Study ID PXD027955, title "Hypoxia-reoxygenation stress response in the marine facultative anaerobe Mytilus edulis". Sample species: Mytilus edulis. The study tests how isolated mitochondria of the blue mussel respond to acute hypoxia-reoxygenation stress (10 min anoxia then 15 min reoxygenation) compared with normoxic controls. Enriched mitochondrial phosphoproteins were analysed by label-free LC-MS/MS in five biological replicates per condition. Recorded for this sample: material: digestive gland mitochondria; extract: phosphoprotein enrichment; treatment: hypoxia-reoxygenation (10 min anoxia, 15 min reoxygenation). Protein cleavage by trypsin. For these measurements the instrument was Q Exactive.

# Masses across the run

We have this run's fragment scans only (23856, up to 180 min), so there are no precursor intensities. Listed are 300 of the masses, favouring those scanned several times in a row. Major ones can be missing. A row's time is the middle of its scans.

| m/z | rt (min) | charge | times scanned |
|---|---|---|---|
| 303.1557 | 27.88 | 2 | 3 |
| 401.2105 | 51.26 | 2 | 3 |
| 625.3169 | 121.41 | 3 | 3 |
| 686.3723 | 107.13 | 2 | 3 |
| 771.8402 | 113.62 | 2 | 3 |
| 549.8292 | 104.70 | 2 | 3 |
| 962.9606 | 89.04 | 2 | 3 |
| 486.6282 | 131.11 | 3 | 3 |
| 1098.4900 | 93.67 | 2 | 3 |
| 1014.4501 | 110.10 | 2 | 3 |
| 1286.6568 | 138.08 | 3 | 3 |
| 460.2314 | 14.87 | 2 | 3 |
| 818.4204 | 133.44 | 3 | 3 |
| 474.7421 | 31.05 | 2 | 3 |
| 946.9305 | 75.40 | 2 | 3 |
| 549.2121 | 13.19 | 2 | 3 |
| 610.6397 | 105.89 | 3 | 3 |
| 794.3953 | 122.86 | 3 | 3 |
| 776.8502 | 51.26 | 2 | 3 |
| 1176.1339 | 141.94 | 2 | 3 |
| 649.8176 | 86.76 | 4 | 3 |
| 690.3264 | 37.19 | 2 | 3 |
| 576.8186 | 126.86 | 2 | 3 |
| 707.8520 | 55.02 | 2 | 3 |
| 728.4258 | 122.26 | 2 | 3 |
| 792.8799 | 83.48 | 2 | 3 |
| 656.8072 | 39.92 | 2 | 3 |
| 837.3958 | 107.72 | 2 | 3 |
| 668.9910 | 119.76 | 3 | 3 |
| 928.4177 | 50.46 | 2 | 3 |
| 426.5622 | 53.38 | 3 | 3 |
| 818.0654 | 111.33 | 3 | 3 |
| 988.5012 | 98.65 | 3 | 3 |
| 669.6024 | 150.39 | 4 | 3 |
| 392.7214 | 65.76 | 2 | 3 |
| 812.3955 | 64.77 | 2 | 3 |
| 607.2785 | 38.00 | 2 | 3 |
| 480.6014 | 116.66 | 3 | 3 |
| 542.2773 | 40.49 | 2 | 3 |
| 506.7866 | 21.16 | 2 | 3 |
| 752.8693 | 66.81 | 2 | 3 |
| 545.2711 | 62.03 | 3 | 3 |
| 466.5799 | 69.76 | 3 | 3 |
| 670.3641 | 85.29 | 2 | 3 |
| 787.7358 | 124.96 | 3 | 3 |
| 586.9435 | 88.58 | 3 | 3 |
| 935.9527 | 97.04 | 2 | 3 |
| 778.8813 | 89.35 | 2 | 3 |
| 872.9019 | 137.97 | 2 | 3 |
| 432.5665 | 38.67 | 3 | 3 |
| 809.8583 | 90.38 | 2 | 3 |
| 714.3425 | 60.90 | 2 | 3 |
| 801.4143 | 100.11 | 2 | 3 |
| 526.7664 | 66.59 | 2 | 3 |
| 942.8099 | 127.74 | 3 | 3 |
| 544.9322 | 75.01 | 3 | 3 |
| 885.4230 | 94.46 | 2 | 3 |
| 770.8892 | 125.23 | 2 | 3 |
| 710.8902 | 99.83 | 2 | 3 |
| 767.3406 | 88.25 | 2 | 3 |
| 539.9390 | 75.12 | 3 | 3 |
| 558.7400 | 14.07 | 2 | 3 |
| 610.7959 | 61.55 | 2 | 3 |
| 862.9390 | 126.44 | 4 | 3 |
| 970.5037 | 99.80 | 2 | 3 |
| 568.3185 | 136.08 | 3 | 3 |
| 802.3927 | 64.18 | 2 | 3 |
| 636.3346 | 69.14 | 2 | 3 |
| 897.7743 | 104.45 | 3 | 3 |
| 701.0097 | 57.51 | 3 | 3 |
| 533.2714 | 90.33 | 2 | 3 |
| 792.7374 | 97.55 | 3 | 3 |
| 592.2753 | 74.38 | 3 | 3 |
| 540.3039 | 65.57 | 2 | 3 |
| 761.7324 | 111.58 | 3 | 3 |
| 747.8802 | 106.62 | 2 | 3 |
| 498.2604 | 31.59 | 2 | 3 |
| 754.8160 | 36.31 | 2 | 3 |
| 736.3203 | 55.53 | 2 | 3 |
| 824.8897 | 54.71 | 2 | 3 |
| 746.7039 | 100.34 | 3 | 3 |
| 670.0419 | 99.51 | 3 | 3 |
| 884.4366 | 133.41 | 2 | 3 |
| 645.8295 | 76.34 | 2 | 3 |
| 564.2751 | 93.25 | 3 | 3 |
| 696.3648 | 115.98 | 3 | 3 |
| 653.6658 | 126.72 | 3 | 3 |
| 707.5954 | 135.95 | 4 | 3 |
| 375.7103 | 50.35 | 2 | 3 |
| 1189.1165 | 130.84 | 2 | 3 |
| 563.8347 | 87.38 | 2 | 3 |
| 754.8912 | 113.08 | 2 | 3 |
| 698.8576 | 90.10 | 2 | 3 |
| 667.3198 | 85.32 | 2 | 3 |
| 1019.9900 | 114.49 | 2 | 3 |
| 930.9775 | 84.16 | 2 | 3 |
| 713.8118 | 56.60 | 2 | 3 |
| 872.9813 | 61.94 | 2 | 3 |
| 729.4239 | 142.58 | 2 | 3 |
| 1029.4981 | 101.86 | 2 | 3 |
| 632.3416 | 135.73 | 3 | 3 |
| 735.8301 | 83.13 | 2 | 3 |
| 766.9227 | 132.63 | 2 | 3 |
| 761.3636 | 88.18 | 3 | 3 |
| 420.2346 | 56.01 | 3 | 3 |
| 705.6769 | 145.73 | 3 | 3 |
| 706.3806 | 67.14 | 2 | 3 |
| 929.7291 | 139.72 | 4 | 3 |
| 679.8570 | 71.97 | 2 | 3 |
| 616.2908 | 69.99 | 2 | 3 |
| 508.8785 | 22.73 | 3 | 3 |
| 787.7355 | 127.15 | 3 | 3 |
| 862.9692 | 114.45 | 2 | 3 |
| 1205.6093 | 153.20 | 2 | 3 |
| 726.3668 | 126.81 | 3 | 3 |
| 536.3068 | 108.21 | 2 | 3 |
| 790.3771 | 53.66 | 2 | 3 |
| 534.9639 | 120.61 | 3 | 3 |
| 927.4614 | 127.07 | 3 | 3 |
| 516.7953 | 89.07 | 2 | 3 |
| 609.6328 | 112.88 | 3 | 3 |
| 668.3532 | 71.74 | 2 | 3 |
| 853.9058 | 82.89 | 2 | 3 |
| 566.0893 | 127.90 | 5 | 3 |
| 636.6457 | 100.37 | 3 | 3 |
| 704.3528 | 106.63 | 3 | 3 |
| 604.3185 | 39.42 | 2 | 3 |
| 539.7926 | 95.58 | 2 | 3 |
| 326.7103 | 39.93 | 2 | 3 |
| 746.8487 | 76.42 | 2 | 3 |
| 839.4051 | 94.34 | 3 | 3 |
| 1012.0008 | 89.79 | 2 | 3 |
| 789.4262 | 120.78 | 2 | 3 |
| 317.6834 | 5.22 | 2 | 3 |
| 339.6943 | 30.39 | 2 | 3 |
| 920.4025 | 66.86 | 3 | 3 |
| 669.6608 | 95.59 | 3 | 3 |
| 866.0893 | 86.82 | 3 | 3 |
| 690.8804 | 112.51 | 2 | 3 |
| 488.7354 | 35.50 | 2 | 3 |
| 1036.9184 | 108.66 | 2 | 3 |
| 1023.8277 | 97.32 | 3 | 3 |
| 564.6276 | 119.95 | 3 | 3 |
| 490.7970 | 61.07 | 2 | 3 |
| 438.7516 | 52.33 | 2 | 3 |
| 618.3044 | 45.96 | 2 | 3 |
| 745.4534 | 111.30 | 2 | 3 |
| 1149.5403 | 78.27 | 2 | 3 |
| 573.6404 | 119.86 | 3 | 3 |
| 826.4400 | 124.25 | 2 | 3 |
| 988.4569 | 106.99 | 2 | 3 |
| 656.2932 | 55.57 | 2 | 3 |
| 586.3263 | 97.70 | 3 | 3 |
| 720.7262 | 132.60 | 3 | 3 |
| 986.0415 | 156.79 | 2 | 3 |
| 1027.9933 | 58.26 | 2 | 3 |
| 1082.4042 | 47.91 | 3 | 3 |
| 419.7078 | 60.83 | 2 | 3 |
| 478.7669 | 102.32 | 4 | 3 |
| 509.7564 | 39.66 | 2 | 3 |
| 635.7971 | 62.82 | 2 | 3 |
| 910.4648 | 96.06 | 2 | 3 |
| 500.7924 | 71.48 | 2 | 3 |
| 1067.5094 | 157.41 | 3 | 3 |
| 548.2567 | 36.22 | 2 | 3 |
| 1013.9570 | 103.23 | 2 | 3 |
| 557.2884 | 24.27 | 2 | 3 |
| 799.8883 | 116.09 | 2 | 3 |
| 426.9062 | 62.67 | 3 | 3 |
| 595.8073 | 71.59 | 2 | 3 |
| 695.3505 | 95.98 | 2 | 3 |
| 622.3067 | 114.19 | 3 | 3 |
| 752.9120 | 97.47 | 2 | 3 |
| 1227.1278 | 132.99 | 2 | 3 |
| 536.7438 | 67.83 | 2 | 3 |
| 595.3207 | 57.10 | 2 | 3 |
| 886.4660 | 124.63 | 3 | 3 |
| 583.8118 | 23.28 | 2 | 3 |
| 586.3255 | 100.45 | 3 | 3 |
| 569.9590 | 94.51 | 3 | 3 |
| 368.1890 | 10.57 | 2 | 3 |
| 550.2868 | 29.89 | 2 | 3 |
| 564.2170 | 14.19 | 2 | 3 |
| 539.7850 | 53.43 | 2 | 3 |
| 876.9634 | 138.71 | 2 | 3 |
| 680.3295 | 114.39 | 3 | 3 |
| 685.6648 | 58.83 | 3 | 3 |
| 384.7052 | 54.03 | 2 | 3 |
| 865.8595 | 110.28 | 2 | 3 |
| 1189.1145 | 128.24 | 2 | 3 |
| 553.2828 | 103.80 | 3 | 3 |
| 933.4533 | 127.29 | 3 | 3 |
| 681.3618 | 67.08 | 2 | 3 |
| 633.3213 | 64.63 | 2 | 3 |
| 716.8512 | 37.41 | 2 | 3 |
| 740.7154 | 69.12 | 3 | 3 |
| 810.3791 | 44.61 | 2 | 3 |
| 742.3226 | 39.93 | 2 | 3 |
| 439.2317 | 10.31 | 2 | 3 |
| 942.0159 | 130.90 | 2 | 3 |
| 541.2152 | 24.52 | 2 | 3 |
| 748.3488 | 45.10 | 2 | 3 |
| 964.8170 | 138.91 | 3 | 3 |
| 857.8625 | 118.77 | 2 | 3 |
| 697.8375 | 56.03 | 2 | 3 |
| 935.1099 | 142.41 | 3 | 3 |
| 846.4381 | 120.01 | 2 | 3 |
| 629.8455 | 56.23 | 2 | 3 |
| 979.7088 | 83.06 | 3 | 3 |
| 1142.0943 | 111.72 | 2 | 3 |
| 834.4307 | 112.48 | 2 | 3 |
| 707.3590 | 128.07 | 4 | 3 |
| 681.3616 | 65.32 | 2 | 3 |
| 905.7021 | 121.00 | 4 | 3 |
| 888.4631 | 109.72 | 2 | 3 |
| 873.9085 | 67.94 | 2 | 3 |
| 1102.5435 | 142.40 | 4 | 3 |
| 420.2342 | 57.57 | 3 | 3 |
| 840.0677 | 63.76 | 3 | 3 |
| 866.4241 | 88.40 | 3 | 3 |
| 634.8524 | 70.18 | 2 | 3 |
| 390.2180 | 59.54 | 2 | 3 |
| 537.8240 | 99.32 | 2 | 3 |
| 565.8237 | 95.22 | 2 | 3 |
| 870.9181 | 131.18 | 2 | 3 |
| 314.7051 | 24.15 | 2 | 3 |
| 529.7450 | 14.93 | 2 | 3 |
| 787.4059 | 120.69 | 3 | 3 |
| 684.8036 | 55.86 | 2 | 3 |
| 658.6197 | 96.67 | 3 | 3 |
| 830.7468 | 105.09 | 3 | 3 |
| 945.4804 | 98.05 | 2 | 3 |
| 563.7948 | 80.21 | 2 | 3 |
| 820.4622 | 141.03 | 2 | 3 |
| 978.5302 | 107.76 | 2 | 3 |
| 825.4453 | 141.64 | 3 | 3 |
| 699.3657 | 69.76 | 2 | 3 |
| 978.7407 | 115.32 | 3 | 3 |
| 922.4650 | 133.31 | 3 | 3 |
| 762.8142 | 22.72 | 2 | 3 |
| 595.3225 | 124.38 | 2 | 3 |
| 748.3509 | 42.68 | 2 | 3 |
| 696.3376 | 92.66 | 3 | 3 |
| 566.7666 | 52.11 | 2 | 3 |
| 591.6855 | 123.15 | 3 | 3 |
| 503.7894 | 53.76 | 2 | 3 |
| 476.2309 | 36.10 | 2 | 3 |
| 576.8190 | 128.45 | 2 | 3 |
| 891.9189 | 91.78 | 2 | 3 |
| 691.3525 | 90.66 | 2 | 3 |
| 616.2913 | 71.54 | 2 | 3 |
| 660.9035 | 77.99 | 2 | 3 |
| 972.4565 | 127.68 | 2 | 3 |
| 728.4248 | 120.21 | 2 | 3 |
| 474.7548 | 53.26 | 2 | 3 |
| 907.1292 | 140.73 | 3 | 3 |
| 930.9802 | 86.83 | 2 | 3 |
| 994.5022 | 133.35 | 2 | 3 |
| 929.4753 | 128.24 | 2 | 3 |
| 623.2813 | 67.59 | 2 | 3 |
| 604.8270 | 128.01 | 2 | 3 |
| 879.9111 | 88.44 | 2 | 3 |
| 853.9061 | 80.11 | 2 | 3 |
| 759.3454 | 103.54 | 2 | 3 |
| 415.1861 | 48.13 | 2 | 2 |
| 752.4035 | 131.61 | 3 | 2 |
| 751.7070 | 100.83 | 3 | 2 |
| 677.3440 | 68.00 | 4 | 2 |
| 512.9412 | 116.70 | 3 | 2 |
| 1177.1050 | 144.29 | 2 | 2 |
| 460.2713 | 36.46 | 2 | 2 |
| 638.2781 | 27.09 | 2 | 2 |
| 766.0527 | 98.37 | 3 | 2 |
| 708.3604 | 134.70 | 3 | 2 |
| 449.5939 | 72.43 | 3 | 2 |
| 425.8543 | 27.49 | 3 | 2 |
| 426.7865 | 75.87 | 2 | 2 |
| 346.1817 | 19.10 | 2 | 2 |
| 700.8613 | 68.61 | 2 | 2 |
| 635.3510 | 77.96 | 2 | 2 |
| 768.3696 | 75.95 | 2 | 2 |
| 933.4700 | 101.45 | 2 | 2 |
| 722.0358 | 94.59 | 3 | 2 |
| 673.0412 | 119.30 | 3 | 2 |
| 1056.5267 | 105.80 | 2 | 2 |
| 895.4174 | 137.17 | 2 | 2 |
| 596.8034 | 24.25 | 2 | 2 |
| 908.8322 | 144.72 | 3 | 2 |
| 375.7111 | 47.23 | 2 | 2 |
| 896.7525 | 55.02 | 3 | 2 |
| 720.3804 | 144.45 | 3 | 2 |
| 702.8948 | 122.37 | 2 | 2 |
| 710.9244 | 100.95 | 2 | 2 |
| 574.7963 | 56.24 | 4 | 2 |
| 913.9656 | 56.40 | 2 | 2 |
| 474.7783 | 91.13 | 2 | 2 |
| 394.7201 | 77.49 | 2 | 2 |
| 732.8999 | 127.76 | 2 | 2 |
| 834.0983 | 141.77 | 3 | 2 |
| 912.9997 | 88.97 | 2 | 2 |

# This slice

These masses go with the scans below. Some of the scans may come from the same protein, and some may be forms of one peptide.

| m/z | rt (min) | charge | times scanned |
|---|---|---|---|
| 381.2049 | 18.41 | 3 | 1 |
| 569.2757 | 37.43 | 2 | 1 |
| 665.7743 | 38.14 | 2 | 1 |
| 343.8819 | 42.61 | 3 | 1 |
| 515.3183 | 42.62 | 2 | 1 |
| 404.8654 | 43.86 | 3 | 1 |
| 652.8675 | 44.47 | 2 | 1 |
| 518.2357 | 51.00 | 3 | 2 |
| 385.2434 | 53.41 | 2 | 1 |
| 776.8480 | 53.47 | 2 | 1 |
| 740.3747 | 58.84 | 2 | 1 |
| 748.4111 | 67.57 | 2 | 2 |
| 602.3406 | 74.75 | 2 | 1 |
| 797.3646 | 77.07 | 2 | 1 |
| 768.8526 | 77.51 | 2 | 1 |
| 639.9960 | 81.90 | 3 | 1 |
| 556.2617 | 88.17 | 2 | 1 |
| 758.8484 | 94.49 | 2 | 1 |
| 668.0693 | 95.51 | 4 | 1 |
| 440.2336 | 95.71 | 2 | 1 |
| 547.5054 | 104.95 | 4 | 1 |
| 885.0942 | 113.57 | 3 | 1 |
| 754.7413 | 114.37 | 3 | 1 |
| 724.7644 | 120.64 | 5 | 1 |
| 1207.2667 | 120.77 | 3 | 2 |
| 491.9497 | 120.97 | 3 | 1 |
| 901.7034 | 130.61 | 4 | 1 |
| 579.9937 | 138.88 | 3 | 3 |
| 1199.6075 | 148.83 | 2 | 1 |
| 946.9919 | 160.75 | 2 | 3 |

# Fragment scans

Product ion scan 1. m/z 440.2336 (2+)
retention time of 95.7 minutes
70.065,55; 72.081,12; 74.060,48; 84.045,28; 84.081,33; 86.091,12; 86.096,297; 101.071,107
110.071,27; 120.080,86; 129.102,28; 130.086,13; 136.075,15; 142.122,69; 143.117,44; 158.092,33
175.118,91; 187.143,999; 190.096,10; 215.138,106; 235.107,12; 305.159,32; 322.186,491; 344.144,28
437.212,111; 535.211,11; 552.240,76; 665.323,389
Possible peptides:
1. TILDDFR - near certain, 99%
Peak assignments: 74.060 [a1], 86.096 [L/I immonium], 120.080 [F immonium], 158.092 [y1-NH3], 175.118 [y1], 187.143 [a2], 215.138 [b2], 305.159 [y2-NH3], 322.186 [y2], 344.144 [int. LDD], 437.212 [y3], 535.211 [y4-NH3], 552.240 [y4], 665.323 [y5]

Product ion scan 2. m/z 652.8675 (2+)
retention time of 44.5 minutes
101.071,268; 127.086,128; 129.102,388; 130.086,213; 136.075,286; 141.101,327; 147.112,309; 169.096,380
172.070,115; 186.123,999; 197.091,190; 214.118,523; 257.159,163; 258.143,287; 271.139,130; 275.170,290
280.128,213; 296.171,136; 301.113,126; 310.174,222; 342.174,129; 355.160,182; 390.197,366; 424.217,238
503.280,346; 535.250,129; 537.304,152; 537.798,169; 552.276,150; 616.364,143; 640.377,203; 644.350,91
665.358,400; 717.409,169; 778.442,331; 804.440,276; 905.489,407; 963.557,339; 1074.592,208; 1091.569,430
Possible peptides:
1. NVQK[+57.0215]ILQNYK - very likely, 90%
Peak assignments: 101.071 [Q immonium], 129.102 [y1-H2O], 130.086 [y1-NH3], 136.075 [Y immonium], 147.112 [y1], 186.123 [a2], 197.091 [b2-NH3], 214.118 [b2], 310.174 [y2], 342.174 [b3], 424.217 [y3], 535.250 [y4-NH3], 537.798 [y8-NH3 2+], 552.276 [y4], 640.377 [b5], 644.350 [parent-NH3 2+], 665.358 [y5], 778.442 [y6], 963.557 [y7], 1074.592 [y8-NH3]

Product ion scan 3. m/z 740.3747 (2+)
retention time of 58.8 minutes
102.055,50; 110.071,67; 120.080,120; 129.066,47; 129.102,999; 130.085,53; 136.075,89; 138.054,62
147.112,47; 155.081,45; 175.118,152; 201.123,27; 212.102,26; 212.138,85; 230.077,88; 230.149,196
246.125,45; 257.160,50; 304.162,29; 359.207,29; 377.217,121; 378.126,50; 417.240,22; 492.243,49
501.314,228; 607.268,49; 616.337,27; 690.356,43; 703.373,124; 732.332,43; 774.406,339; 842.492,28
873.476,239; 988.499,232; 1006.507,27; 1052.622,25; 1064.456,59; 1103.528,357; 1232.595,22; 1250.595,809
Possible peptides:
1. TKFDDVASDQVVR - near certain, 99%
Peak assignments: 120.080 [F immonium], 175.118 [y1], 212.138 [b2-H2O], 230.149 [b2], 257.160 [y2-NH3], 359.207 [b3-H2O], 377.217 [b3], 378.126 [int. FDD], 492.243 [b4], 501.314 [y4], 607.268 [b5], 616.337 [y5], 703.373 [y6], 774.406 [y7], 873.476 [y8], 988.499 [y9], 1103.528 [y10], 1232.595 [y11-H2O], 1250.595 [y11]

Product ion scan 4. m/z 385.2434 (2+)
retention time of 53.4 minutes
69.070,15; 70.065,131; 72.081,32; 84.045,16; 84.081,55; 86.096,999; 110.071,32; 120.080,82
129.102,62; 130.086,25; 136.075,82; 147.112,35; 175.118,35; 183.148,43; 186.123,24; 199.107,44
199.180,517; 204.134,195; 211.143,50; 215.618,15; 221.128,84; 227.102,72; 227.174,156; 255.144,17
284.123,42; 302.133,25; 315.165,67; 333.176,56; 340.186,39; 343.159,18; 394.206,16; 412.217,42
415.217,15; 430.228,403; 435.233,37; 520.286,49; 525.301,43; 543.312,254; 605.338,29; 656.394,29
Possible peptides:
1. LILPEGK - near certain, 98%
Peak assignments: 70.065 [P immonium], 84.045 [E-H2O immonium], 84.081 [K-NH3 immonium], 86.096 [L/I immonium], 129.102 [y1-H2O], 130.086 [y1-NH3], 147.112 [y1], 183.148 [int. LP-CO], 186.123 [y2-H2O], 199.107 [int. PE-CO], 199.180 [a2], 204.134 [y2], 211.143 [int. LP], 215.618 [y4 2+], 227.102 [int. PE], 227.174 [b2], 284.123 [int. PEG], 315.165 [y3-H2O], 333.176 [y3], 340.186 [int. LPE], 412.217 [y4-H2O], 430.228 [y4], 525.301 [y5-H2O], 543.312 [y5], 656.394 [y6]

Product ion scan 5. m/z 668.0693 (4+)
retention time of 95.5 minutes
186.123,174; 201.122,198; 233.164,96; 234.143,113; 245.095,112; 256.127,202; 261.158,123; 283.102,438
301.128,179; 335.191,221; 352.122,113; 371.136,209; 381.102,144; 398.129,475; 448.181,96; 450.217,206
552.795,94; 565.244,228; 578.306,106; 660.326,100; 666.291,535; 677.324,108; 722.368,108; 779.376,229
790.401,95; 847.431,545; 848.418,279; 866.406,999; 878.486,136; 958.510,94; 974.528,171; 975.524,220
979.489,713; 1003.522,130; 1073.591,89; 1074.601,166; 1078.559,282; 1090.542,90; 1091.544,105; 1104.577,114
Possible peptides:
1. EGNDLYHEM[+15.9949]ITSK[+57.0215]VISLTDDTSK - long shot, 25%
2. EGNDLYH[+57.0215]EM[+15.9949]ITSKVISLTDDTSK - long shot, 10%
Localization is not certain.
Peak assignments (first sequence): 201.122 [int. IS], 234.143 [y2], 283.102 [b3-H2O], 301.128 [int. YH], 335.191 [y3], 398.129 [b4-H2O], 450.217 [y4], 565.244 [y5], 666.291 [y6], 779.376 [y7], 847.431 [y15-H2O 2+], 866.406 [y8], 979.489 [y9], 1078.559 [y10]

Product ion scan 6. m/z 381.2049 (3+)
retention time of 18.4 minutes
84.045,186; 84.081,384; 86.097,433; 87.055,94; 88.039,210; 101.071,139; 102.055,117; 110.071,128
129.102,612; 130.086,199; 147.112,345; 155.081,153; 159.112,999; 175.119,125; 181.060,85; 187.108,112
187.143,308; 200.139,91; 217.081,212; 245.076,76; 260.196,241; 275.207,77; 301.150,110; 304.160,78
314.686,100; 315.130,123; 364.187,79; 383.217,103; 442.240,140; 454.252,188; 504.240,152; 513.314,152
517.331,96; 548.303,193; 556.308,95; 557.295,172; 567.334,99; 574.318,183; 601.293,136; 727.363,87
Possible peptides:
1. TRPSVPAEER - very likely, 90%
Peak assignments: 84.045 [E-H2O immonium], 102.055 [E immonium], 175.119 [y1], 301.150 [y5 2+], 304.160 [y2], 442.240 [b4], 504.240 [y4], 601.293 [y5]

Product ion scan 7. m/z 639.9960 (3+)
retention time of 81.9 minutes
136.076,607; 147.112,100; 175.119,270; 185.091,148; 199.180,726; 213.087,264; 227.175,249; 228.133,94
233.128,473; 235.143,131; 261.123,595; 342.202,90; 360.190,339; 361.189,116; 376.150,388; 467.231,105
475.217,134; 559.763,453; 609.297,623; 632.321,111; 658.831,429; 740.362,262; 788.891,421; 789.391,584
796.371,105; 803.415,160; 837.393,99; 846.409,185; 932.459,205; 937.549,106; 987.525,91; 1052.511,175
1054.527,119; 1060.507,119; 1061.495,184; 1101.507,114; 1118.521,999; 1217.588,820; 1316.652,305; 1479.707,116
Possible peptides:
1. ILDPYVVGEEH[+57.0215]YTVAR - likely, 70%
Peak assignments: 136.076 [Y immonium], 175.119 [y1], 185.091 [int. DP-CO], 199.180 [a2], 213.087 [int. DP], 227.175 [b2], 233.128 [int. PY-CO], 261.123 [int. PY], 342.202 [b3], 360.190 [int. PYV], 376.150 [int. DPY], 475.217 [int. DPYV], 559.763 [y9 2+], 609.297 [y10 2+], 658.831 [y11 2+], 740.362 [y12 2+], 788.891 [y13 2+], 789.391 [y13 2+ isotope], 803.415 [y6], 837.393 [y14-H2O 2+], 846.409 [y14 2+], 932.459 [y7], 1061.495 [y8], 1118.521 [y9], 1217.588 [y10], 1316.652 [y11], 1479.707 [y12]

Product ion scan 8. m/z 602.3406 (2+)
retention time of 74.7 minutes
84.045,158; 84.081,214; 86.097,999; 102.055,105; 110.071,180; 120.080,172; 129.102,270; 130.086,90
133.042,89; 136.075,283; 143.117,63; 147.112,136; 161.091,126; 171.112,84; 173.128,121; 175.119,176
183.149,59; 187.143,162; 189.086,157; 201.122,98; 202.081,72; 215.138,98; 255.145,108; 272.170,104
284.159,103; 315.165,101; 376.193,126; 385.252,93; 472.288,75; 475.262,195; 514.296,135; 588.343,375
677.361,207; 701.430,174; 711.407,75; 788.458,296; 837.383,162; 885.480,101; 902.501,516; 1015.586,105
Possible peptides:
1. TSINSLLVNSR - near certain, 99%
Peak assignments: 86.097 [L/I immonium], 161.091 [a2], 173.128 [int. SI-CO], 175.119 [y1], 189.086 [b2], 201.122 [int. SI], 202.081 [int. NS], 284.159 [b3-H2O], 315.165 [int. SIN], 376.193 [y3], 475.262 [y4], 588.343 [y5], 701.430 [y6], 711.407 [b7-H2O], 788.458 [y7], 885.480 [y8-NH3], 902.501 [y8], 1015.586 [y9]

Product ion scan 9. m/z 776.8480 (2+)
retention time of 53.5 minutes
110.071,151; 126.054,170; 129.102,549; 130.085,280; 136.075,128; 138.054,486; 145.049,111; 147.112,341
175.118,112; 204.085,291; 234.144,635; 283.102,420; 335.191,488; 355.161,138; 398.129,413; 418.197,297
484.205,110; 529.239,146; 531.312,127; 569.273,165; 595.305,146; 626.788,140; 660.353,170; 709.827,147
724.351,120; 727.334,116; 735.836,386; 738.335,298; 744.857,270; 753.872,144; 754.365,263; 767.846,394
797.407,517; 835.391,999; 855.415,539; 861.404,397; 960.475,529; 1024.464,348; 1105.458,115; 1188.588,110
Possible peptides:
1. EGNDLYHEM[+15.9949]ITSK - near certain, 99%
Peak assignments: 110.071 [H immonium], 129.102 [y1-H2O], 130.085 [y1-NH3], 136.075 [Y immonium], 147.112 [y1], 234.144 [y2], 283.102 [b3-H2O], 335.191 [y3], 398.129 [b4-H2O], 531.312 [y5-CH4SO], 569.273 [y9 2+], 595.305 [y5], 626.788 [y10 2+], 660.353 [y6-CH4SO], 724.351 [y6], 767.846 [parent-H2O 2+], 797.407 [y7-CH4SO], 861.404 [y7], 960.475 [y8-CH4SO], 1024.464 [y8]

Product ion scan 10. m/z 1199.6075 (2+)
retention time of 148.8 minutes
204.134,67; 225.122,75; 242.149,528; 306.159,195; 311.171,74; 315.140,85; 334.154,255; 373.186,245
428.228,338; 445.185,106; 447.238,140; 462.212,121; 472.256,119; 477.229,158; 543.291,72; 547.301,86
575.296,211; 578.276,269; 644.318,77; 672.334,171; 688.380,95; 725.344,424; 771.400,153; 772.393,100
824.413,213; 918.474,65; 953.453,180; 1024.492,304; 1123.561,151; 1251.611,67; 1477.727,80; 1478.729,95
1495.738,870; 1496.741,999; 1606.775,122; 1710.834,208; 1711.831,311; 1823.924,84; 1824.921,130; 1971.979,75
Possible peptides:
1. IQWFLSQPFQVAEVFTGSEGK - near certain, 99%
Peak assignments: 204.134 [y2], 225.122 [b2-NH3], 242.149 [b2], 306.159 [int. WF-CO], 334.154 [int. WF], 373.186 [int. QPF], 428.228 [b3], 447.238 [int. WFL], 462.212 [int. QWF], 472.256 [int. PFQV], 477.229 [y5], 543.291 [int. PFQVA], 547.301 [a4], 575.296 [b4], 578.276 [y6], 672.334 [int. PFQVAE], 688.380 [b5], 725.344 [y7], 824.413 [y8], 953.453 [y9], 1024.492 [y10], 1123.561 [y11], 1251.611 [y12], 1477.727 [y14-H2O], 1478.729 [y14-H2O isotope], 1495.738 [y14], 1496.741 [y14 isotope], 1606.775 [y15-NH3], 1710.834 [y16], 1711.831 [y16 isotope], 1823.924 [y17], 1824.921 [y17 isotope]

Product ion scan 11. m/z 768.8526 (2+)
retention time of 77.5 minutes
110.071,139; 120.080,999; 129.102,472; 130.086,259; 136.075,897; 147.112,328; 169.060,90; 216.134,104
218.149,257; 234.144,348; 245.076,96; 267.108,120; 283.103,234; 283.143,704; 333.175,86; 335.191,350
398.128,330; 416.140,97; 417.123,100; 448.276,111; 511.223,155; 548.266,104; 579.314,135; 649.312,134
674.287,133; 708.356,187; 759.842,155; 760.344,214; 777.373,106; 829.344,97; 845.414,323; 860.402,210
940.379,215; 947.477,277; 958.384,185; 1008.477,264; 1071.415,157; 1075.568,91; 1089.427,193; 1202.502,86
Compared with scan 9, the neutral mass is about 15.99 Da lighter. Shared peaks include scan 9's y1, y2 and y3. Moved by the same mass: scan 9's y5 to 579.314, y6 to 708.356, y7 to 845.414, y8 to 1008.477.
Possible peptides:
1. EGNDLYHEMITSK - near certain, 99%
Peak assignments: 110.071 [H immonium], 129.102 [y1-H2O], 130.086 [y1-NH3], 136.075 [Y immonium], 147.112 [y1], 169.060 [b2-H2O], 216.134 [y2-H2O], 234.144 [y2], 267.108 [int. HE], 283.103 [b3-H2O], 335.191 [y3], 398.128 [b4-H2O], 416.140 [b4], 448.276 [y4], 579.314 [y5], 708.356 [y6], 759.842 [parent-H2O 2+], 760.344 [parent-NH3 2+], 829.344 [b7], 845.414 [y7], 940.379 [b8-H2O], 958.384 [b8], 1008.477 [y8], 1071.415 [b9-H2O], 1089.427 [b9], 1202.502 [b10]

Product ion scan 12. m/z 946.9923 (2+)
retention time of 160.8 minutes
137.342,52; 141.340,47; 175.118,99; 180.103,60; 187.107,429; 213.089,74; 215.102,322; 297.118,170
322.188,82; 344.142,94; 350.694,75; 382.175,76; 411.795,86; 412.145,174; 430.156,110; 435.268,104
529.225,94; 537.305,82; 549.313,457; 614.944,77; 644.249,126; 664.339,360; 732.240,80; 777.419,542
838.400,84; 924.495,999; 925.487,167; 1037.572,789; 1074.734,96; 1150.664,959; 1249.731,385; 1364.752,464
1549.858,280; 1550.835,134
Possible peptides:
1. DVEGQDVLLFIDNIFR - near certain, 99%
Peak assignments: 175.118 [y1], 187.107 [a2], 215.102 [b2], 322.188 [y2], 344.142 [b3], 430.156 [int. EGQD], 435.268 [y3], 529.225 [b5], 549.313 [y4], 644.249 [b6], 664.339 [y5], 777.419 [y6], 838.400 [b8-H2O], 924.495 [y7], 1037.572 [y8], 1150.664 [y9], 1249.731 [y10], 1364.752 [y11], 1549.858 [y13]

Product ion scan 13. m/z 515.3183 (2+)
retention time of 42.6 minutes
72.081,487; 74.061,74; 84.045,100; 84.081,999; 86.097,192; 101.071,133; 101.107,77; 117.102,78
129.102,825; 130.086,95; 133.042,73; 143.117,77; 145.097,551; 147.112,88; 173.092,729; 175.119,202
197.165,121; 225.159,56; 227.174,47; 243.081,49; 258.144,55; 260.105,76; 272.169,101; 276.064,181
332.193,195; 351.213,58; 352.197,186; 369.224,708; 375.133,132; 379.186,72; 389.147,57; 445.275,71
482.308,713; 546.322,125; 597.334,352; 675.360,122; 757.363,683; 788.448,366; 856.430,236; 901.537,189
Possible peptides:
1. KLLETLGQK - near certain, 99%
Peak assignments: 74.061 [T immonium], 84.045 [E-H2O immonium], 84.081 [K-NH3 immonium], 86.097 [L/I immonium], 101.071 [Q immonium], 101.107 [a1], 129.102 [y1-H2O], 130.086 [y1-NH3], 147.112 [y1], 225.159 [b2-NH3], 258.144 [y2-NH3], 332.193 [y3], 445.275 [y4], 546.322 [y5], 675.360 [y6], 788.448 [y7], 901.537 [y8]

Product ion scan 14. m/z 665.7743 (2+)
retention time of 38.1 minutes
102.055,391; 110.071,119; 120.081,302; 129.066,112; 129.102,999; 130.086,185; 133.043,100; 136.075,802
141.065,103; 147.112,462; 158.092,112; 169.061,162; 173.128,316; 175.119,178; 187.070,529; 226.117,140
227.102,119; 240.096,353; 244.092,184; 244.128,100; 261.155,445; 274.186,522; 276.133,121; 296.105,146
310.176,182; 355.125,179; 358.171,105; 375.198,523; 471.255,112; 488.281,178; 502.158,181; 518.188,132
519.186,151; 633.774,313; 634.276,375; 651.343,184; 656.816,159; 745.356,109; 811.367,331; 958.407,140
Possible peptides:
1. EGGEM[+15.9949]C[+57.0215]YLNNK - near certain, 99%
Peak assignments: 102.055 [a1], 129.102 [y1-H2O], 130.086 [y1-NH3], 133.043 [C(cam) immonium], 136.075 [Y immonium], 147.112 [y1], 169.061 [b2-H2O], 187.070 [b2], 244.092 [b3], 244.128 [y2-NH3], 261.155 [y2], 355.125 [b4-H2O], 358.171 [y3-NH3], 375.198 [y3], 471.255 [y4-NH3], 488.281 [y4], 502.158 [b5-H2O], 633.774 [parent-CH4SO 2+], 634.276 [parent-CH4SO 2+ isotope], 651.343 [y5], 811.367 [y6], 958.407 [y7]

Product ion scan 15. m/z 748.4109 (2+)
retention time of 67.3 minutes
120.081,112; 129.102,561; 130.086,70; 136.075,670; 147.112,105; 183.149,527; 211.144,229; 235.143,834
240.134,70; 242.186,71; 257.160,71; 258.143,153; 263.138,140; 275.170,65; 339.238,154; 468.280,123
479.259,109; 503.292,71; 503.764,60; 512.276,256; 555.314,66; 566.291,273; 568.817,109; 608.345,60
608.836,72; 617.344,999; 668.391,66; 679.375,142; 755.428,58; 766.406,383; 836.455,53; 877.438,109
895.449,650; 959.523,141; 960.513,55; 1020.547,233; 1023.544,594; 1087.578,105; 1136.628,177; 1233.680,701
Possible peptides:
1. YVPLKESISGFQK - near certain, 99%
Peak assignments: 120.081 [F immonium], 129.102 [y1-H2O], 130.086 [y1-NH3], 136.075 [Y immonium], 147.112 [y1], 183.149 [int. PL-CO], 211.144 [int. PL], 235.143 [a2], 242.186 [int. LK], 257.160 [y2-H2O], 258.143 [y2-NH3], 263.138 [b2], 275.170 [y2], 339.238 [int. PLK], 468.280 [int. PLKE], 479.259 [y4], 503.764 [y9-NH3 2+], 512.276 [y9 2+], 555.314 [int. PLKES], 566.291 [y5], 568.817 [y10 2+], 608.836 [y11-NH3 2+], 617.344 [y11 2+], 668.391 [int. PLKESI], 679.375 [y6], 766.406 [y7], 877.438 [y8-H2O], 895.449 [y8], 1023.544 [y9], 1136.628 [y10], 1233.680 [y11]

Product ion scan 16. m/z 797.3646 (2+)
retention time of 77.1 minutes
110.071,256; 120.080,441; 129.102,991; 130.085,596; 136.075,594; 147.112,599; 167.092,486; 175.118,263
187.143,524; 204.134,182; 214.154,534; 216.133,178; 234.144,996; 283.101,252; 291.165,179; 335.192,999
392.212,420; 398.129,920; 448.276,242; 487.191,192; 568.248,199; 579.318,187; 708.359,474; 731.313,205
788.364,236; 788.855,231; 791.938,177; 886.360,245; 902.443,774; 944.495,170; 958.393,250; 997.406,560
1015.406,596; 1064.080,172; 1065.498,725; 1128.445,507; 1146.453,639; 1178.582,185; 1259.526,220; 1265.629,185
Against scan 11, the neutral mass is about 57.02 Da heavier. Recurring here: scan 11's y1, y2, y3, y4, y5 and y6. Shifted by that mass: that scan's b7 to 886.360, b8 to 1015.406, b9 to 1146.453, b10 to 1259.526, y7 to 902.443.
Possible peptides:
1. EGNDLYH[+57.0215]EMITSK - likely, 75%
Peak assignments: 110.071 [H immonium], 129.102 [y1-H2O], 130.085 [y1-NH3], 136.075 [Y immonium], 147.112 [y1], 216.133 [y2-H2O], 234.144 [y2], 283.101 [b3-H2O], 335.192 [y3], 398.129 [b4-H2O], 448.276 [y4], 487.191 [int. YH[+57.0215]E], 579.318 [y5], 708.359 [y6], 788.364 [parent-H2O 2+], 788.855 [parent-NH3 2+], 886.360 [b7], 902.443 [y7], 997.406 [b8-H2O], 1015.406 [b8], 1065.498 [y8], 1128.445 [b9-H2O], 1146.453 [b9], 1178.582 [y9], 1259.526 [b10]

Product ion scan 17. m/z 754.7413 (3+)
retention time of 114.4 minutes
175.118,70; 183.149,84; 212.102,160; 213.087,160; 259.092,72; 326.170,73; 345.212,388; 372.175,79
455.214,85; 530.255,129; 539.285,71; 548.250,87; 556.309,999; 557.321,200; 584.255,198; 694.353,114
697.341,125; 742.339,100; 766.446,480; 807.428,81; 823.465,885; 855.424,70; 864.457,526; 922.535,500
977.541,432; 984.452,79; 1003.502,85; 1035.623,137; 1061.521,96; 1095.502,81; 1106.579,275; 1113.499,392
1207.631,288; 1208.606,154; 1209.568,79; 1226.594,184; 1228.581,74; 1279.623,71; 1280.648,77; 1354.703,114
Possible peptides:
1. GDKQTPDIEEIIVGPLPNPTK picked at isotope +1 - near certain, 99%
Peak assignments: 212.102 [int. PN], 213.087 [int. PD], 259.092 [int. EE], 326.170 [int. PDI], 345.212 [y3], 372.175 [int. IEE], 455.214 [int. PDIE], 530.255 [b5], 539.285 [y5-NH3], 548.250 [b10-H2O 2+], 556.309 [y5], 584.255 [int. PDIEE], 697.341 [int. PDIEEI], 742.339 [b7], 766.446 [y7], 823.465 [y8], 855.424 [b8], 922.535 [y9], 984.452 [b9], 1035.623 [y10], 1095.502 [b10-H2O], 1113.499 [b10], 1209.568 [b11-NH3], 1226.594 [b11]

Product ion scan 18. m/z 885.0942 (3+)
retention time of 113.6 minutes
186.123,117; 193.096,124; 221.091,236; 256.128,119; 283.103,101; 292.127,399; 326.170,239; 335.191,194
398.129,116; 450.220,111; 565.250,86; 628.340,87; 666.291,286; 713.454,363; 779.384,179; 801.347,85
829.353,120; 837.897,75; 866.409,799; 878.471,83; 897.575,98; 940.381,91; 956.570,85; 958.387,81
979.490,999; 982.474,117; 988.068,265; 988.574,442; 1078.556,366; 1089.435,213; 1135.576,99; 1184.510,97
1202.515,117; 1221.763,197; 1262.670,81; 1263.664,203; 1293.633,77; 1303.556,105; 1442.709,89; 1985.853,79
Against scan 11, the neutral mass is about 1116.57 Da heavier. Shared peaks include scan 11's b7, b8, b9, b10 and y3. Shifted by that mass: that scan's y1 to 1263.664 (y11 here).
Possible peptides:
1. EGNDLYHEMITSK[+57.0215]VISLTDDTSK - likely, 75%
Peak assignments: 283.103 [b3-H2O], 335.191 [y3], 398.129 [b4-H2O], 450.220 [y4], 565.250 [y5], 666.291 [y6], 779.384 [y7], 801.347 [a7], 829.353 [b7], 837.897 [b14 2+], 866.409 [y8], 940.381 [b8-H2O], 958.387 [b8], 979.490 [y9], 1078.556 [y10], 1089.435 [b9], 1184.510 [b10-H2O], 1202.515 [b10], 1263.664 [y11], 1303.556 [b11]

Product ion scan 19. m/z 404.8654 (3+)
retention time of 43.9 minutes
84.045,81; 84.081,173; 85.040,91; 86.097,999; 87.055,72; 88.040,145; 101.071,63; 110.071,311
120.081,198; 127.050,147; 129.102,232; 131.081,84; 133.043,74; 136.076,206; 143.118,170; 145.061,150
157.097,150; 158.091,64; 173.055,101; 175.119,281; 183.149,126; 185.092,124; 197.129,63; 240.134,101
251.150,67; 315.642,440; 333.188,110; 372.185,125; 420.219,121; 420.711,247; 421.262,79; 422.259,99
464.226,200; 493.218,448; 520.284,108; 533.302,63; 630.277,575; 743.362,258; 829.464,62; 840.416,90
Possible peptides:
1. DGLSPLHC[+57.0215]SAR - near certain, 99%
Peak assignments: 86.097 [L/I immonium], 88.040 [a1], 110.071 [H immonium], 133.043 [C(cam) immonium], 145.061 [a2], 157.097 [int. SP-CO], 158.091 [y1-NH3], 173.055 [b2], 175.119 [y1], 185.092 [int. SP], 251.150 [int. LH], 315.642 [y5 2+], 333.188 [y3], 372.185 [y6 2+], 420.711 [y7 2+], 464.226 [y8 2+], 493.218 [y4], 630.277 [y5], 743.362 [y6], 840.416 [y7]

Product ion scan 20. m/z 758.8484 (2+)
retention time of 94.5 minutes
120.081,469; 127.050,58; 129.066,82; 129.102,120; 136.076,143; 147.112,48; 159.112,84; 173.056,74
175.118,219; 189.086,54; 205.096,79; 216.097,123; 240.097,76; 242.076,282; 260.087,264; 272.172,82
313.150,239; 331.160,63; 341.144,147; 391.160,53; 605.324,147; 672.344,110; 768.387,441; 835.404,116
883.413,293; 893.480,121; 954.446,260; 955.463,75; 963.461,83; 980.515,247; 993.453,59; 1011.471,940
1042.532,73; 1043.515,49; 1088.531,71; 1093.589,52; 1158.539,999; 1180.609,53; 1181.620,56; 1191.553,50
Possible peptides:
1. GDSVFGADYSTLER - near certain, 99%
Peak assignments: 120.081 [F immonium], 129.066 [int. GA], 136.076 [Y immonium], 173.056 [b2], 175.118 [y1], 189.086 [int. ST], 205.096 [int. FG], 242.076 [b3-H2O], 260.087 [b3], 341.144 [b4-H2O], 391.160 [int. FGAD], 605.324 [y5], 768.387 [y6], 883.413 [y7], 954.446 [y8], 993.453 [y9-H2O], 1011.471 [y9], 1158.539 [y10]

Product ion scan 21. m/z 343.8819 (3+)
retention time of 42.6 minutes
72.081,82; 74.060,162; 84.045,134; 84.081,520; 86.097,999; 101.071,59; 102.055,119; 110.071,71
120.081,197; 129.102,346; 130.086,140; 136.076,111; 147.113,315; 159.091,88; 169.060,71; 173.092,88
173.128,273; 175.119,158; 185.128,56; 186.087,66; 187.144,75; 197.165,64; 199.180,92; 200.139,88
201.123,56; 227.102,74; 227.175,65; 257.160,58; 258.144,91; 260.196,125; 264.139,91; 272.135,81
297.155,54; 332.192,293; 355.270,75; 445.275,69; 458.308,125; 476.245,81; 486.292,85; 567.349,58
Same neutral mass as scan 13, in a different charge state and at about the same time. Shared peaks include that scan's y1, y3 and y4.
Possible peptides:
1. KLLETLGQK - near certain, 99%
Peak assignments: 74.060 [y1 2+], 84.045 [E-H2O immonium], 84.081 [K-NH3 immonium], 86.097 [L/I immonium], 101.071 [Q immonium], 102.055 [E immonium], 129.102 [y1-H2O], 130.086 [y1-NH3], 147.113 [y1], 257.160 [y2-H2O], 258.144 [y2-NH3], 332.192 [y3], 355.270 [b3], 445.275 [y4], 567.349 [b5-H2O]

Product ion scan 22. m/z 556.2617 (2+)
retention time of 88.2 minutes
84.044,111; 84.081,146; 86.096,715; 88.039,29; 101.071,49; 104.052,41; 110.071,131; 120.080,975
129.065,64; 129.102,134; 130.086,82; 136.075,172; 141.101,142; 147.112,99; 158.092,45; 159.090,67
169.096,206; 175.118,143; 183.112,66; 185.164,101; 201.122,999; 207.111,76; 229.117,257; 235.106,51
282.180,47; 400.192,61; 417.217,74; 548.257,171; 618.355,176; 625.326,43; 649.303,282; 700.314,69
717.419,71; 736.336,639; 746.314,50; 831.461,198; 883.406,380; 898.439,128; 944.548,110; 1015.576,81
Possible peptides:
1. DLFSTMNQR - near certain, 99%
Peak assignments: 84.044 [Q-NH3 immonium], 86.096 [L/I immonium], 88.039 [a1], 101.071 [Q immonium], 104.052 [M immonium], 120.080 [F immonium], 158.092 [y1-NH3], 175.118 [y1], 201.122 [a2], 207.111 [int. FS-CO], 229.117 [b2], 235.106 [int. FS], 400.192 [y3-NH3], 417.217 [y3], 548.257 [y4], 649.303 [y5], 736.336 [y6], 883.406 [y7]

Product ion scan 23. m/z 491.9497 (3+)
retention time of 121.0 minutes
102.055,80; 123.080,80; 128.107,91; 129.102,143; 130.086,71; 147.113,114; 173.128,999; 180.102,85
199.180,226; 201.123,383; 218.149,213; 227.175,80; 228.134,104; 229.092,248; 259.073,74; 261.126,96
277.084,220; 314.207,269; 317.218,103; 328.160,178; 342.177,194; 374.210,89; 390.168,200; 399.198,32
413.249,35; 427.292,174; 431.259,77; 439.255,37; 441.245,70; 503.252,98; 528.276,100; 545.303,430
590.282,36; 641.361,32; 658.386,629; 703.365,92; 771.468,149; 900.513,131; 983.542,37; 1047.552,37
Possible peptides:
1. TVLIM[+15.9949]ELINNVAK - near certain, 99%
Peak assignments: 102.055 [E immonium], 129.102 [y1-H2O], 130.086 [y1-NH3], 147.113 [y1], 173.128 [a2], 199.180 [int. LI-CO], 201.123 [b2], 218.149 [y2], 227.175 [int. LI], 228.134 [int. IN], 229.092 [int. NN], 259.073 [int. M[+15.9949]E-H2O], 261.126 [int. IM[+15.9949]], 277.084 [int. M[+15.9949]E], 314.207 [b3], 317.218 [y3], 328.160 [int. NNV], 342.177 [int. INN], 374.210 [int. LIM[+15.9949]], 390.168 [int. IM[+15.9949]E], 399.198 [int. NNVA], 413.249 [y4-H2O], 427.292 [b4], 431.259 [y4], 441.245 [int. INNV], 503.252 [int. LIM[+15.9949]E], 528.276 [y5-NH3], 545.303 [y5], 641.361 [y6-NH3], 658.386 [y6], 703.365 [b6], 771.468 [y7], 900.513 [y8], 1047.552 [y9]

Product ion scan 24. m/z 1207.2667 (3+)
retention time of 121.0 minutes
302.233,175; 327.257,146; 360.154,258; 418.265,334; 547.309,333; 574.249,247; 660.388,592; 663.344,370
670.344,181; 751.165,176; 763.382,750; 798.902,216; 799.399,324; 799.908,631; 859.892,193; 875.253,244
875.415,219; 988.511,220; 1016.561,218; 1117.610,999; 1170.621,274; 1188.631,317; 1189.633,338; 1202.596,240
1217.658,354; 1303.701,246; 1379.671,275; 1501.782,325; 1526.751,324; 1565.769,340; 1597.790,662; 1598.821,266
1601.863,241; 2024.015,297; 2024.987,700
Possible peptides:
1. GPVNTDKYLSIHAEAPDFVDM[+15.9949]SVTQEVLETGIK - very likely, 90%
Peak assignments: 360.154 [int. PDF], 418.265 [y4], 547.309 [y5], 574.249 [int. PDFVD], 660.388 [y6], 663.344 [b12 2+], 763.382 [b14 2+], 798.902 [b15 2+], 799.399 [b15 2+ isotope], 875.415 [b8], 988.511 [b9], 1016.561 [y9], 1117.610 [y10], 1170.621 [b11-H2O], 1188.631 [b11], 1189.633 [b11 isotope], 1303.701 [y12], 1565.769 [y14], 2024.015 [y18]

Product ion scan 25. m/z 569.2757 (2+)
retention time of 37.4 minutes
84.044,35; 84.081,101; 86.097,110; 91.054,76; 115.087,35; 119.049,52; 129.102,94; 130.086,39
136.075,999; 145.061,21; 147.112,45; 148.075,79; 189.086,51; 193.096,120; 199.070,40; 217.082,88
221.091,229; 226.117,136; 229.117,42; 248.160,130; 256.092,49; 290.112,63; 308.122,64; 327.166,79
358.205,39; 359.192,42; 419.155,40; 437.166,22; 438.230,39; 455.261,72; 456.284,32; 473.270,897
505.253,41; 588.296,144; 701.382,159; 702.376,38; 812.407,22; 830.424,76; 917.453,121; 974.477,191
Possible peptides:
1. YGSEIDPQTK - near certain, 99%
Peak assignments: 84.044 [E-H2O immonium], 84.081 [K-NH3 immonium], 86.097 [L/I immonium], 129.102 [y1-H2O], 130.086 [y1-NH3], 136.075 [Y immonium], 145.061 [int. GS], 147.112 [y1], 189.086 [int. SE-CO], 193.096 [a2], 199.070 [int. SE-H2O], 217.082 [int. SE], 221.091 [b2], 226.117 [int. PQ], 229.117 [int. ID], 248.160 [y2], 290.112 [b3-H2O], 308.122 [b3], 327.166 [int. PQT], 358.205 [y3-H2O], 359.192 [y3-NH3], 419.155 [b4-H2O], 437.166 [b4], 455.261 [y4-H2O], 473.270 [y4], 588.296 [y5], 701.382 [y6], 812.407 [y7-H2O], 830.424 [y7], 917.453 [y8], 974.477 [y9]

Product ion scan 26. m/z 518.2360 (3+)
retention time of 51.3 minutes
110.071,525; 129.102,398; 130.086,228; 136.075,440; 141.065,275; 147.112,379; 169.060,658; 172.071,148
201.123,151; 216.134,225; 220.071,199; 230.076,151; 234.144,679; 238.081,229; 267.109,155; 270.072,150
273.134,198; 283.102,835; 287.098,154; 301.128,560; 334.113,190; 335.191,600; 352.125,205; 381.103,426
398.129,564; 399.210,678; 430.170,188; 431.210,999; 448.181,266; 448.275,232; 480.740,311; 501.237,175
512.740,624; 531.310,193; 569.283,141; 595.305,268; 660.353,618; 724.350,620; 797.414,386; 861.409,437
Same neutral mass as scan 9, at another charge, but 2 min earlier. The peaks in common include scan 9's y1, y2, y3, y5, y6, y7 and y9 2+.
Possible peptides:
1. EGNDLYHEM[+15.9949]ITSK - near certain, 99%
Peak assignments: 110.071 [H immonium], 129.102 [y1-H2O], 130.086 [y1-NH3], 136.075 [Y immonium], 147.112 [y1], 169.060 [b2-H2O], 172.071 [int. GN], 216.134 [y2-H2O], 230.076 [int. ND], 234.144 [y2], 267.109 [int. HE], 273.134 [int. YH-CO], 283.102 [b3-H2O], 287.098 [int. GND], 301.128 [int. YH], 335.191 [y3], 398.129 [b4-H2O], 399.210 [y7-CH4SO 2+], 430.170 [int. YHE], 431.210 [y7 2+], 448.275 [y4], 480.740 [y8-CH4SO 2+], 512.740 [y8 2+], 531.310 [y5-CH4SO], 569.283 [y9 2+], 595.305 [y5], 660.353 [y6-CH4SO], 724.350 [y6], 797.414 [y7-CH4SO], 861.409 [y7]

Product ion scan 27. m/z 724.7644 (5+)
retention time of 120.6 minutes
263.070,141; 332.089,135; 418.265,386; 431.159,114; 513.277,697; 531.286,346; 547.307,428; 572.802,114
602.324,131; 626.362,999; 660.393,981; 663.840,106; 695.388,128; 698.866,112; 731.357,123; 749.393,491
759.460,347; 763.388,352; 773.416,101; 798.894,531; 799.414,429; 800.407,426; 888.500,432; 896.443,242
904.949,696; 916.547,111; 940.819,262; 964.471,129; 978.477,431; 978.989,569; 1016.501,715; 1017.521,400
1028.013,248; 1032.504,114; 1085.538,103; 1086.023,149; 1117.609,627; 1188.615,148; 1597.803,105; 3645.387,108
Same neutral mass as scan 24, at another charge and at about the same time. Shared peaks include scan 24's b11, b14 2+, b15 2+, y4, y5, y6 and y10.
Possible peptides:
1. GPVNTDKYLSIHAEAPDFVDM[+15.9949]SVTQEVLETGIK - very likely, 90%
Peak assignments: 263.070 [int. DM[+15.9949]], 418.265 [y4], 547.307 [y5], 660.393 [y6], 698.866 [b13 2+], 759.460 [y7], 763.388 [b14 2+], 798.894 [b15 2+], 888.500 [y8], 904.949 [b17 2+], 978.477 [b18 2+], 1028.013 [b19 2+], 1085.538 [b20 2+], 1117.609 [y10], 1188.615 [b11]

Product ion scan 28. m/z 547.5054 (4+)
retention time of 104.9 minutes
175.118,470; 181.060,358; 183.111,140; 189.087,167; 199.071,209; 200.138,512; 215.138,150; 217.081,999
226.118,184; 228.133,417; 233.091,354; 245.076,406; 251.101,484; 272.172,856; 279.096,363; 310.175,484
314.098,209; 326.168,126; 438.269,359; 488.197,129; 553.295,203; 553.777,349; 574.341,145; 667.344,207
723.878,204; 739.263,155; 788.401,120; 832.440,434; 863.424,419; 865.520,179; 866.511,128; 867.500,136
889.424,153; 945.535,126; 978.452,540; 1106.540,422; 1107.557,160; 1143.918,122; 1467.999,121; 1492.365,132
Possible peptides:
1. YDEDSELNLKDYFDKYK picked at isotope +2 - near certain, 99%
Peak assignments: 251.101 [a2], 279.096 [b2], 310.175 [y2], 438.269 [y3], 553.295 [y4], 553.777 [y8 2+], 667.344 [y10 2+], 723.878 [y11 2+], 788.401 [y12 2+], 863.424 [y6], 889.424 [y14 2+], 978.452 [y7], 1106.540 [y8]

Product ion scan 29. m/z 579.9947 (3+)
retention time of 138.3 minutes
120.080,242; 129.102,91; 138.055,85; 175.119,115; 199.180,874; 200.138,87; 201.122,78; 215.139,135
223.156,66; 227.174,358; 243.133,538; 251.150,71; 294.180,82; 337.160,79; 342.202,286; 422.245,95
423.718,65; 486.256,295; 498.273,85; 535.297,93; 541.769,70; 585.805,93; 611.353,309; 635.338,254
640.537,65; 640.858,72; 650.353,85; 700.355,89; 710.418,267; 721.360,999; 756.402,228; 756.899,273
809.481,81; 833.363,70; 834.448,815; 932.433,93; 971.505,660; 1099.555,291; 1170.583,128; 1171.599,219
Possible peptides:
1. LILEVAQHLGENFVR - near certain, 99%
Peak assignments: 120.080 [F immonium], 175.119 [y1], 199.180 [a2], 215.139 [int. LE-CO], 223.156 [int. HL-CO], 227.174 [b2], 243.133 [int. LE], 251.150 [int. HL], 337.160 [int. AQH], 342.202 [int. LEV], 486.256 [y8 2+], 535.297 [y4], 541.769 [y9-NH3 2+], 585.805 [y10 2+], 635.338 [y11 2+], 650.353 [b12-H2O 2+], 721.360 [y6], 756.402 [y13 2+], 756.899 [y13 2+ isotope], 834.448 [y7], 971.505 [y8], 1099.555 [y9]
Apparently also in the isolation window: AM[+15.9949]IEKDEVVVIGFFK (3+, m/z 580.98): 294.180 [y2], 498.273 [y4], 611.353 [y5], 710.418 [y6], 932.433 [b8]

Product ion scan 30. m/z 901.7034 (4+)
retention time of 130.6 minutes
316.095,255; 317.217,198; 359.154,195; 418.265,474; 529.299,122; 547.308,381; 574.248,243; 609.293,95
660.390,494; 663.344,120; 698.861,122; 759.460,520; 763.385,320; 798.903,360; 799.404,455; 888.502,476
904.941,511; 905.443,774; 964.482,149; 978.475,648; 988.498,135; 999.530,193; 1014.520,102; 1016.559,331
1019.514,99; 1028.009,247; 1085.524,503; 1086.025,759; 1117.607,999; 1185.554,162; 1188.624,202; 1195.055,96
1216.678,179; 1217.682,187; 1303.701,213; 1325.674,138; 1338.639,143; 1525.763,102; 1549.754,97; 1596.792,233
Relative to scan 24, this peptide measures about 15.99 Da lighter. Shared peaks include that scan's b14 2+, b15 2+, y4, y5, y6, y9, y10 and y12.
Possible peptides:
1. GPVNTDKYLSIHAEAPDFVDMSVTQEVLETGIK - near certain, 99%
Peak assignments: 317.217 [y3], 359.154 [int. TQE], 418.265 [y4], 529.299 [y5-H2O], 547.308 [y5], 574.248 [int. PDFVD], 660.390 [y6], 663.344 [b12 2+], 698.861 [b13 2+], 759.460 [y7], 763.385 [b14 2+], 798.903 [b15 2+], 799.404 [b15 2+ isotope], 888.502 [y8], 904.941 [b17 2+], 905.443 [b17 2+ isotope], 978.475 [b18 2+], 988.498 [b9], 999.530 [y9-NH3], 1016.559 [y9], 1028.009 [b19 2+], 1085.524 [b20 2+], 1086.025 [b20 2+ isotope], 1117.607 [y10], 1185.554 [b22-H2O 2+], 1188.624 [b11], 1216.678 [y11], 1217.682 [y11 isotope], 1303.701 [y12], 1325.674 [b12], 1525.763 [b14], 1596.792 [b15]

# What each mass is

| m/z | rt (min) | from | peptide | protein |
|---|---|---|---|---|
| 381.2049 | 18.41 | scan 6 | TRPSVPAEER | Peroxisomal ATPase PEX1 (A0A8S3SNT2) |
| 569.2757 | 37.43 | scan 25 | YGSEIDPQTK | ANK (A0A8S3VL63) |
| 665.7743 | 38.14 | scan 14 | EGGEM[+15.9949]C[+57.0215]YLNNK | SCP2 (A0A8S3UEM4) |
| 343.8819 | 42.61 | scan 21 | KLLETLGQK | UspA domain-containing protein (A0A8S3QIJ9) |
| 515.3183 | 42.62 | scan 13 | KLLETLGQK | UspA domain-containing protein (A0A8S3QIJ9) |
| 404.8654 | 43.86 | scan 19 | DGLSPLHC[+57.0215]SAR | ANK (A0A8S3VL63) |
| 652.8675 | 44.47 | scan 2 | NVQK[+57.0215]ILQNYK | ATP synthase subunit beta (A0A8S3S6H1) |
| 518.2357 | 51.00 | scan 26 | EGNDLYHEM[+15.9949]ITSK | ATP synthase subunit beta (A0A8S3S6H1) |
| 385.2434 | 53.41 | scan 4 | LILPEGK | Amine oxidase (A0A8S3TAR4) |
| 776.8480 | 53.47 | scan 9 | EGNDLYHEM[+15.9949]ITSK | ATP synthase subunit beta (A0A8S3S6H1) |
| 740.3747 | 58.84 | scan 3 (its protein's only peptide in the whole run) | TKFDDVASDQVVR | C-type lectin domain-containing protein (A0A8S3SVR4) (rests on one peptide) |
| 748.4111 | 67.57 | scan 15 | YVPLKESISGFQK | ATP synthase subunit beta (A0A8S3S6H1) |
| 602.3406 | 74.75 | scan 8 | TSINSLLVNSR | Peroxisomal ATPase PEX1 (A0A8S3SNT2) |
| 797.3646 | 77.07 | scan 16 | EGNDLYH[+57.0215]EMITSK (uncertain) | ATP synthase subunit beta (A0A8S3S6H1), if the peptide is right |
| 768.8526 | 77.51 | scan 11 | EGNDLYHEMITSK | ATP synthase subunit beta (A0A8S3S6H1) |
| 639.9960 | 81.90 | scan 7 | ILDPYVVGEEH[+57.0215]YTVAR (uncertain) | ATP synthase subunit beta (A0A8S3S6H1), if the peptide is right |
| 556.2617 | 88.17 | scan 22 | DLFSTMNQR | Amine oxidase (A0A8S3TAR4) |
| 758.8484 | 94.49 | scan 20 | GDSVFGADYSTLER | ANK (A0A8S3VL63) |
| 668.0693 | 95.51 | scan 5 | EGNDLYHEM[+15.9949]ITSK[+57.0215]VISLTDDTSK (only a guess) | ATP synthase subunit beta (A0A8S3S6H1), if the peptide is right |
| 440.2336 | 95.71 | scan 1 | TILDDFR | dolichyl-diphosphooligosaccharide--protein glycotransferase (A0A8S3RIK5) |
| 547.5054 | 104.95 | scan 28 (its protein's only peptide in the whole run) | YDEDSELNLKDYFDKYK picked at isotope +2 | C-type lectin domain-containing protein (A0A8S3SVR4) (rests on one peptide) |
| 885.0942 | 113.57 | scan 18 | EGNDLYHEMITSK[+57.0215]VISLTDDTSK (uncertain) | ATP synthase subunit beta (A0A8S3S6H1), if the peptide is right |
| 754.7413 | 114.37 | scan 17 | GDKQTPDIEEIIVGPLPNPTK picked at isotope +1 | Amine oxidase (A0A8S3TAR4) |
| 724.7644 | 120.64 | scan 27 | GPVNTDKYLSIHAEAPDFVDM[+15.9949]SVTQEVLETGIK | a variant or close relative of ATP synthase subunit beta (A0A8S3S6H1) |
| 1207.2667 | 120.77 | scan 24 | GPVNTDKYLSIHAEAPDFVDM[+15.9949]SVTQEVLETGIK | a variant or close relative of ATP synthase subunit beta (A0A8S3S6H1) |
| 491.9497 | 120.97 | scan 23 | TVLIM[+15.9949]ELINNVAK | ATP synthase subunit beta (A0A8S3S6H1) |
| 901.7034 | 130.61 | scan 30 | GPVNTDKYLSIHAEAPDFVDMSVTQEVLETGIK | a variant or close relative of ATP synthase subunit beta (A0A8S3S6H1) |
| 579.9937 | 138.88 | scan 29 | LILEVAQHLGENFVR | ATP synthase subunit beta (A0A8S3S6H1) |
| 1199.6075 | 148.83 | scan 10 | IQWFLSQPFQVAEVFTGSEGK | ATP synthase subunit beta (A0A8S3S6H1) |
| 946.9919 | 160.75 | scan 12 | DVEGQDVLLFIDNIFR | ATP synthase subunit beta (A0A8S3S6H1) |

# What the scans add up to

- Scans 2, 9, 10, 11, 12, 15, 23, 24, 26, 27, 29 and 30: 8 peptides of ATP synthase subunit beta (MEDL_31158, A0A8S3S6H1) or of its close relatives. Scans 5, 7, 16 and 18 may belong here too.
- Scans 3 and 28: 2 peptides of C-type lectin domain-containing protein (MEDL_35885, A0A8S3SVR4). These scans cover residues 93-109 and 126-138 of its 517 residues.
- Scans 4, 17 and 22: 3 peptides of Amine oxidase (MEDL_41478, A0A8S3TAR4). These scans cover residues 4-24, 171-179 and 498-504 of its 663 residues.
- Scans 6 and 8: 2 peptides of Peroxisomal ATPase PEX1 (MEDL_33243, A0A8S3SNT2). These scans cover residues 771-781 and 1241-1250 of its 1286 residues.
- Scans 19, 20 and 25: 3 peptides of ANK (MEDL_67026, A0A8S3VL63). These scans cover residues 294-304, 713-722 and 1005-1018 of its 1274 residues.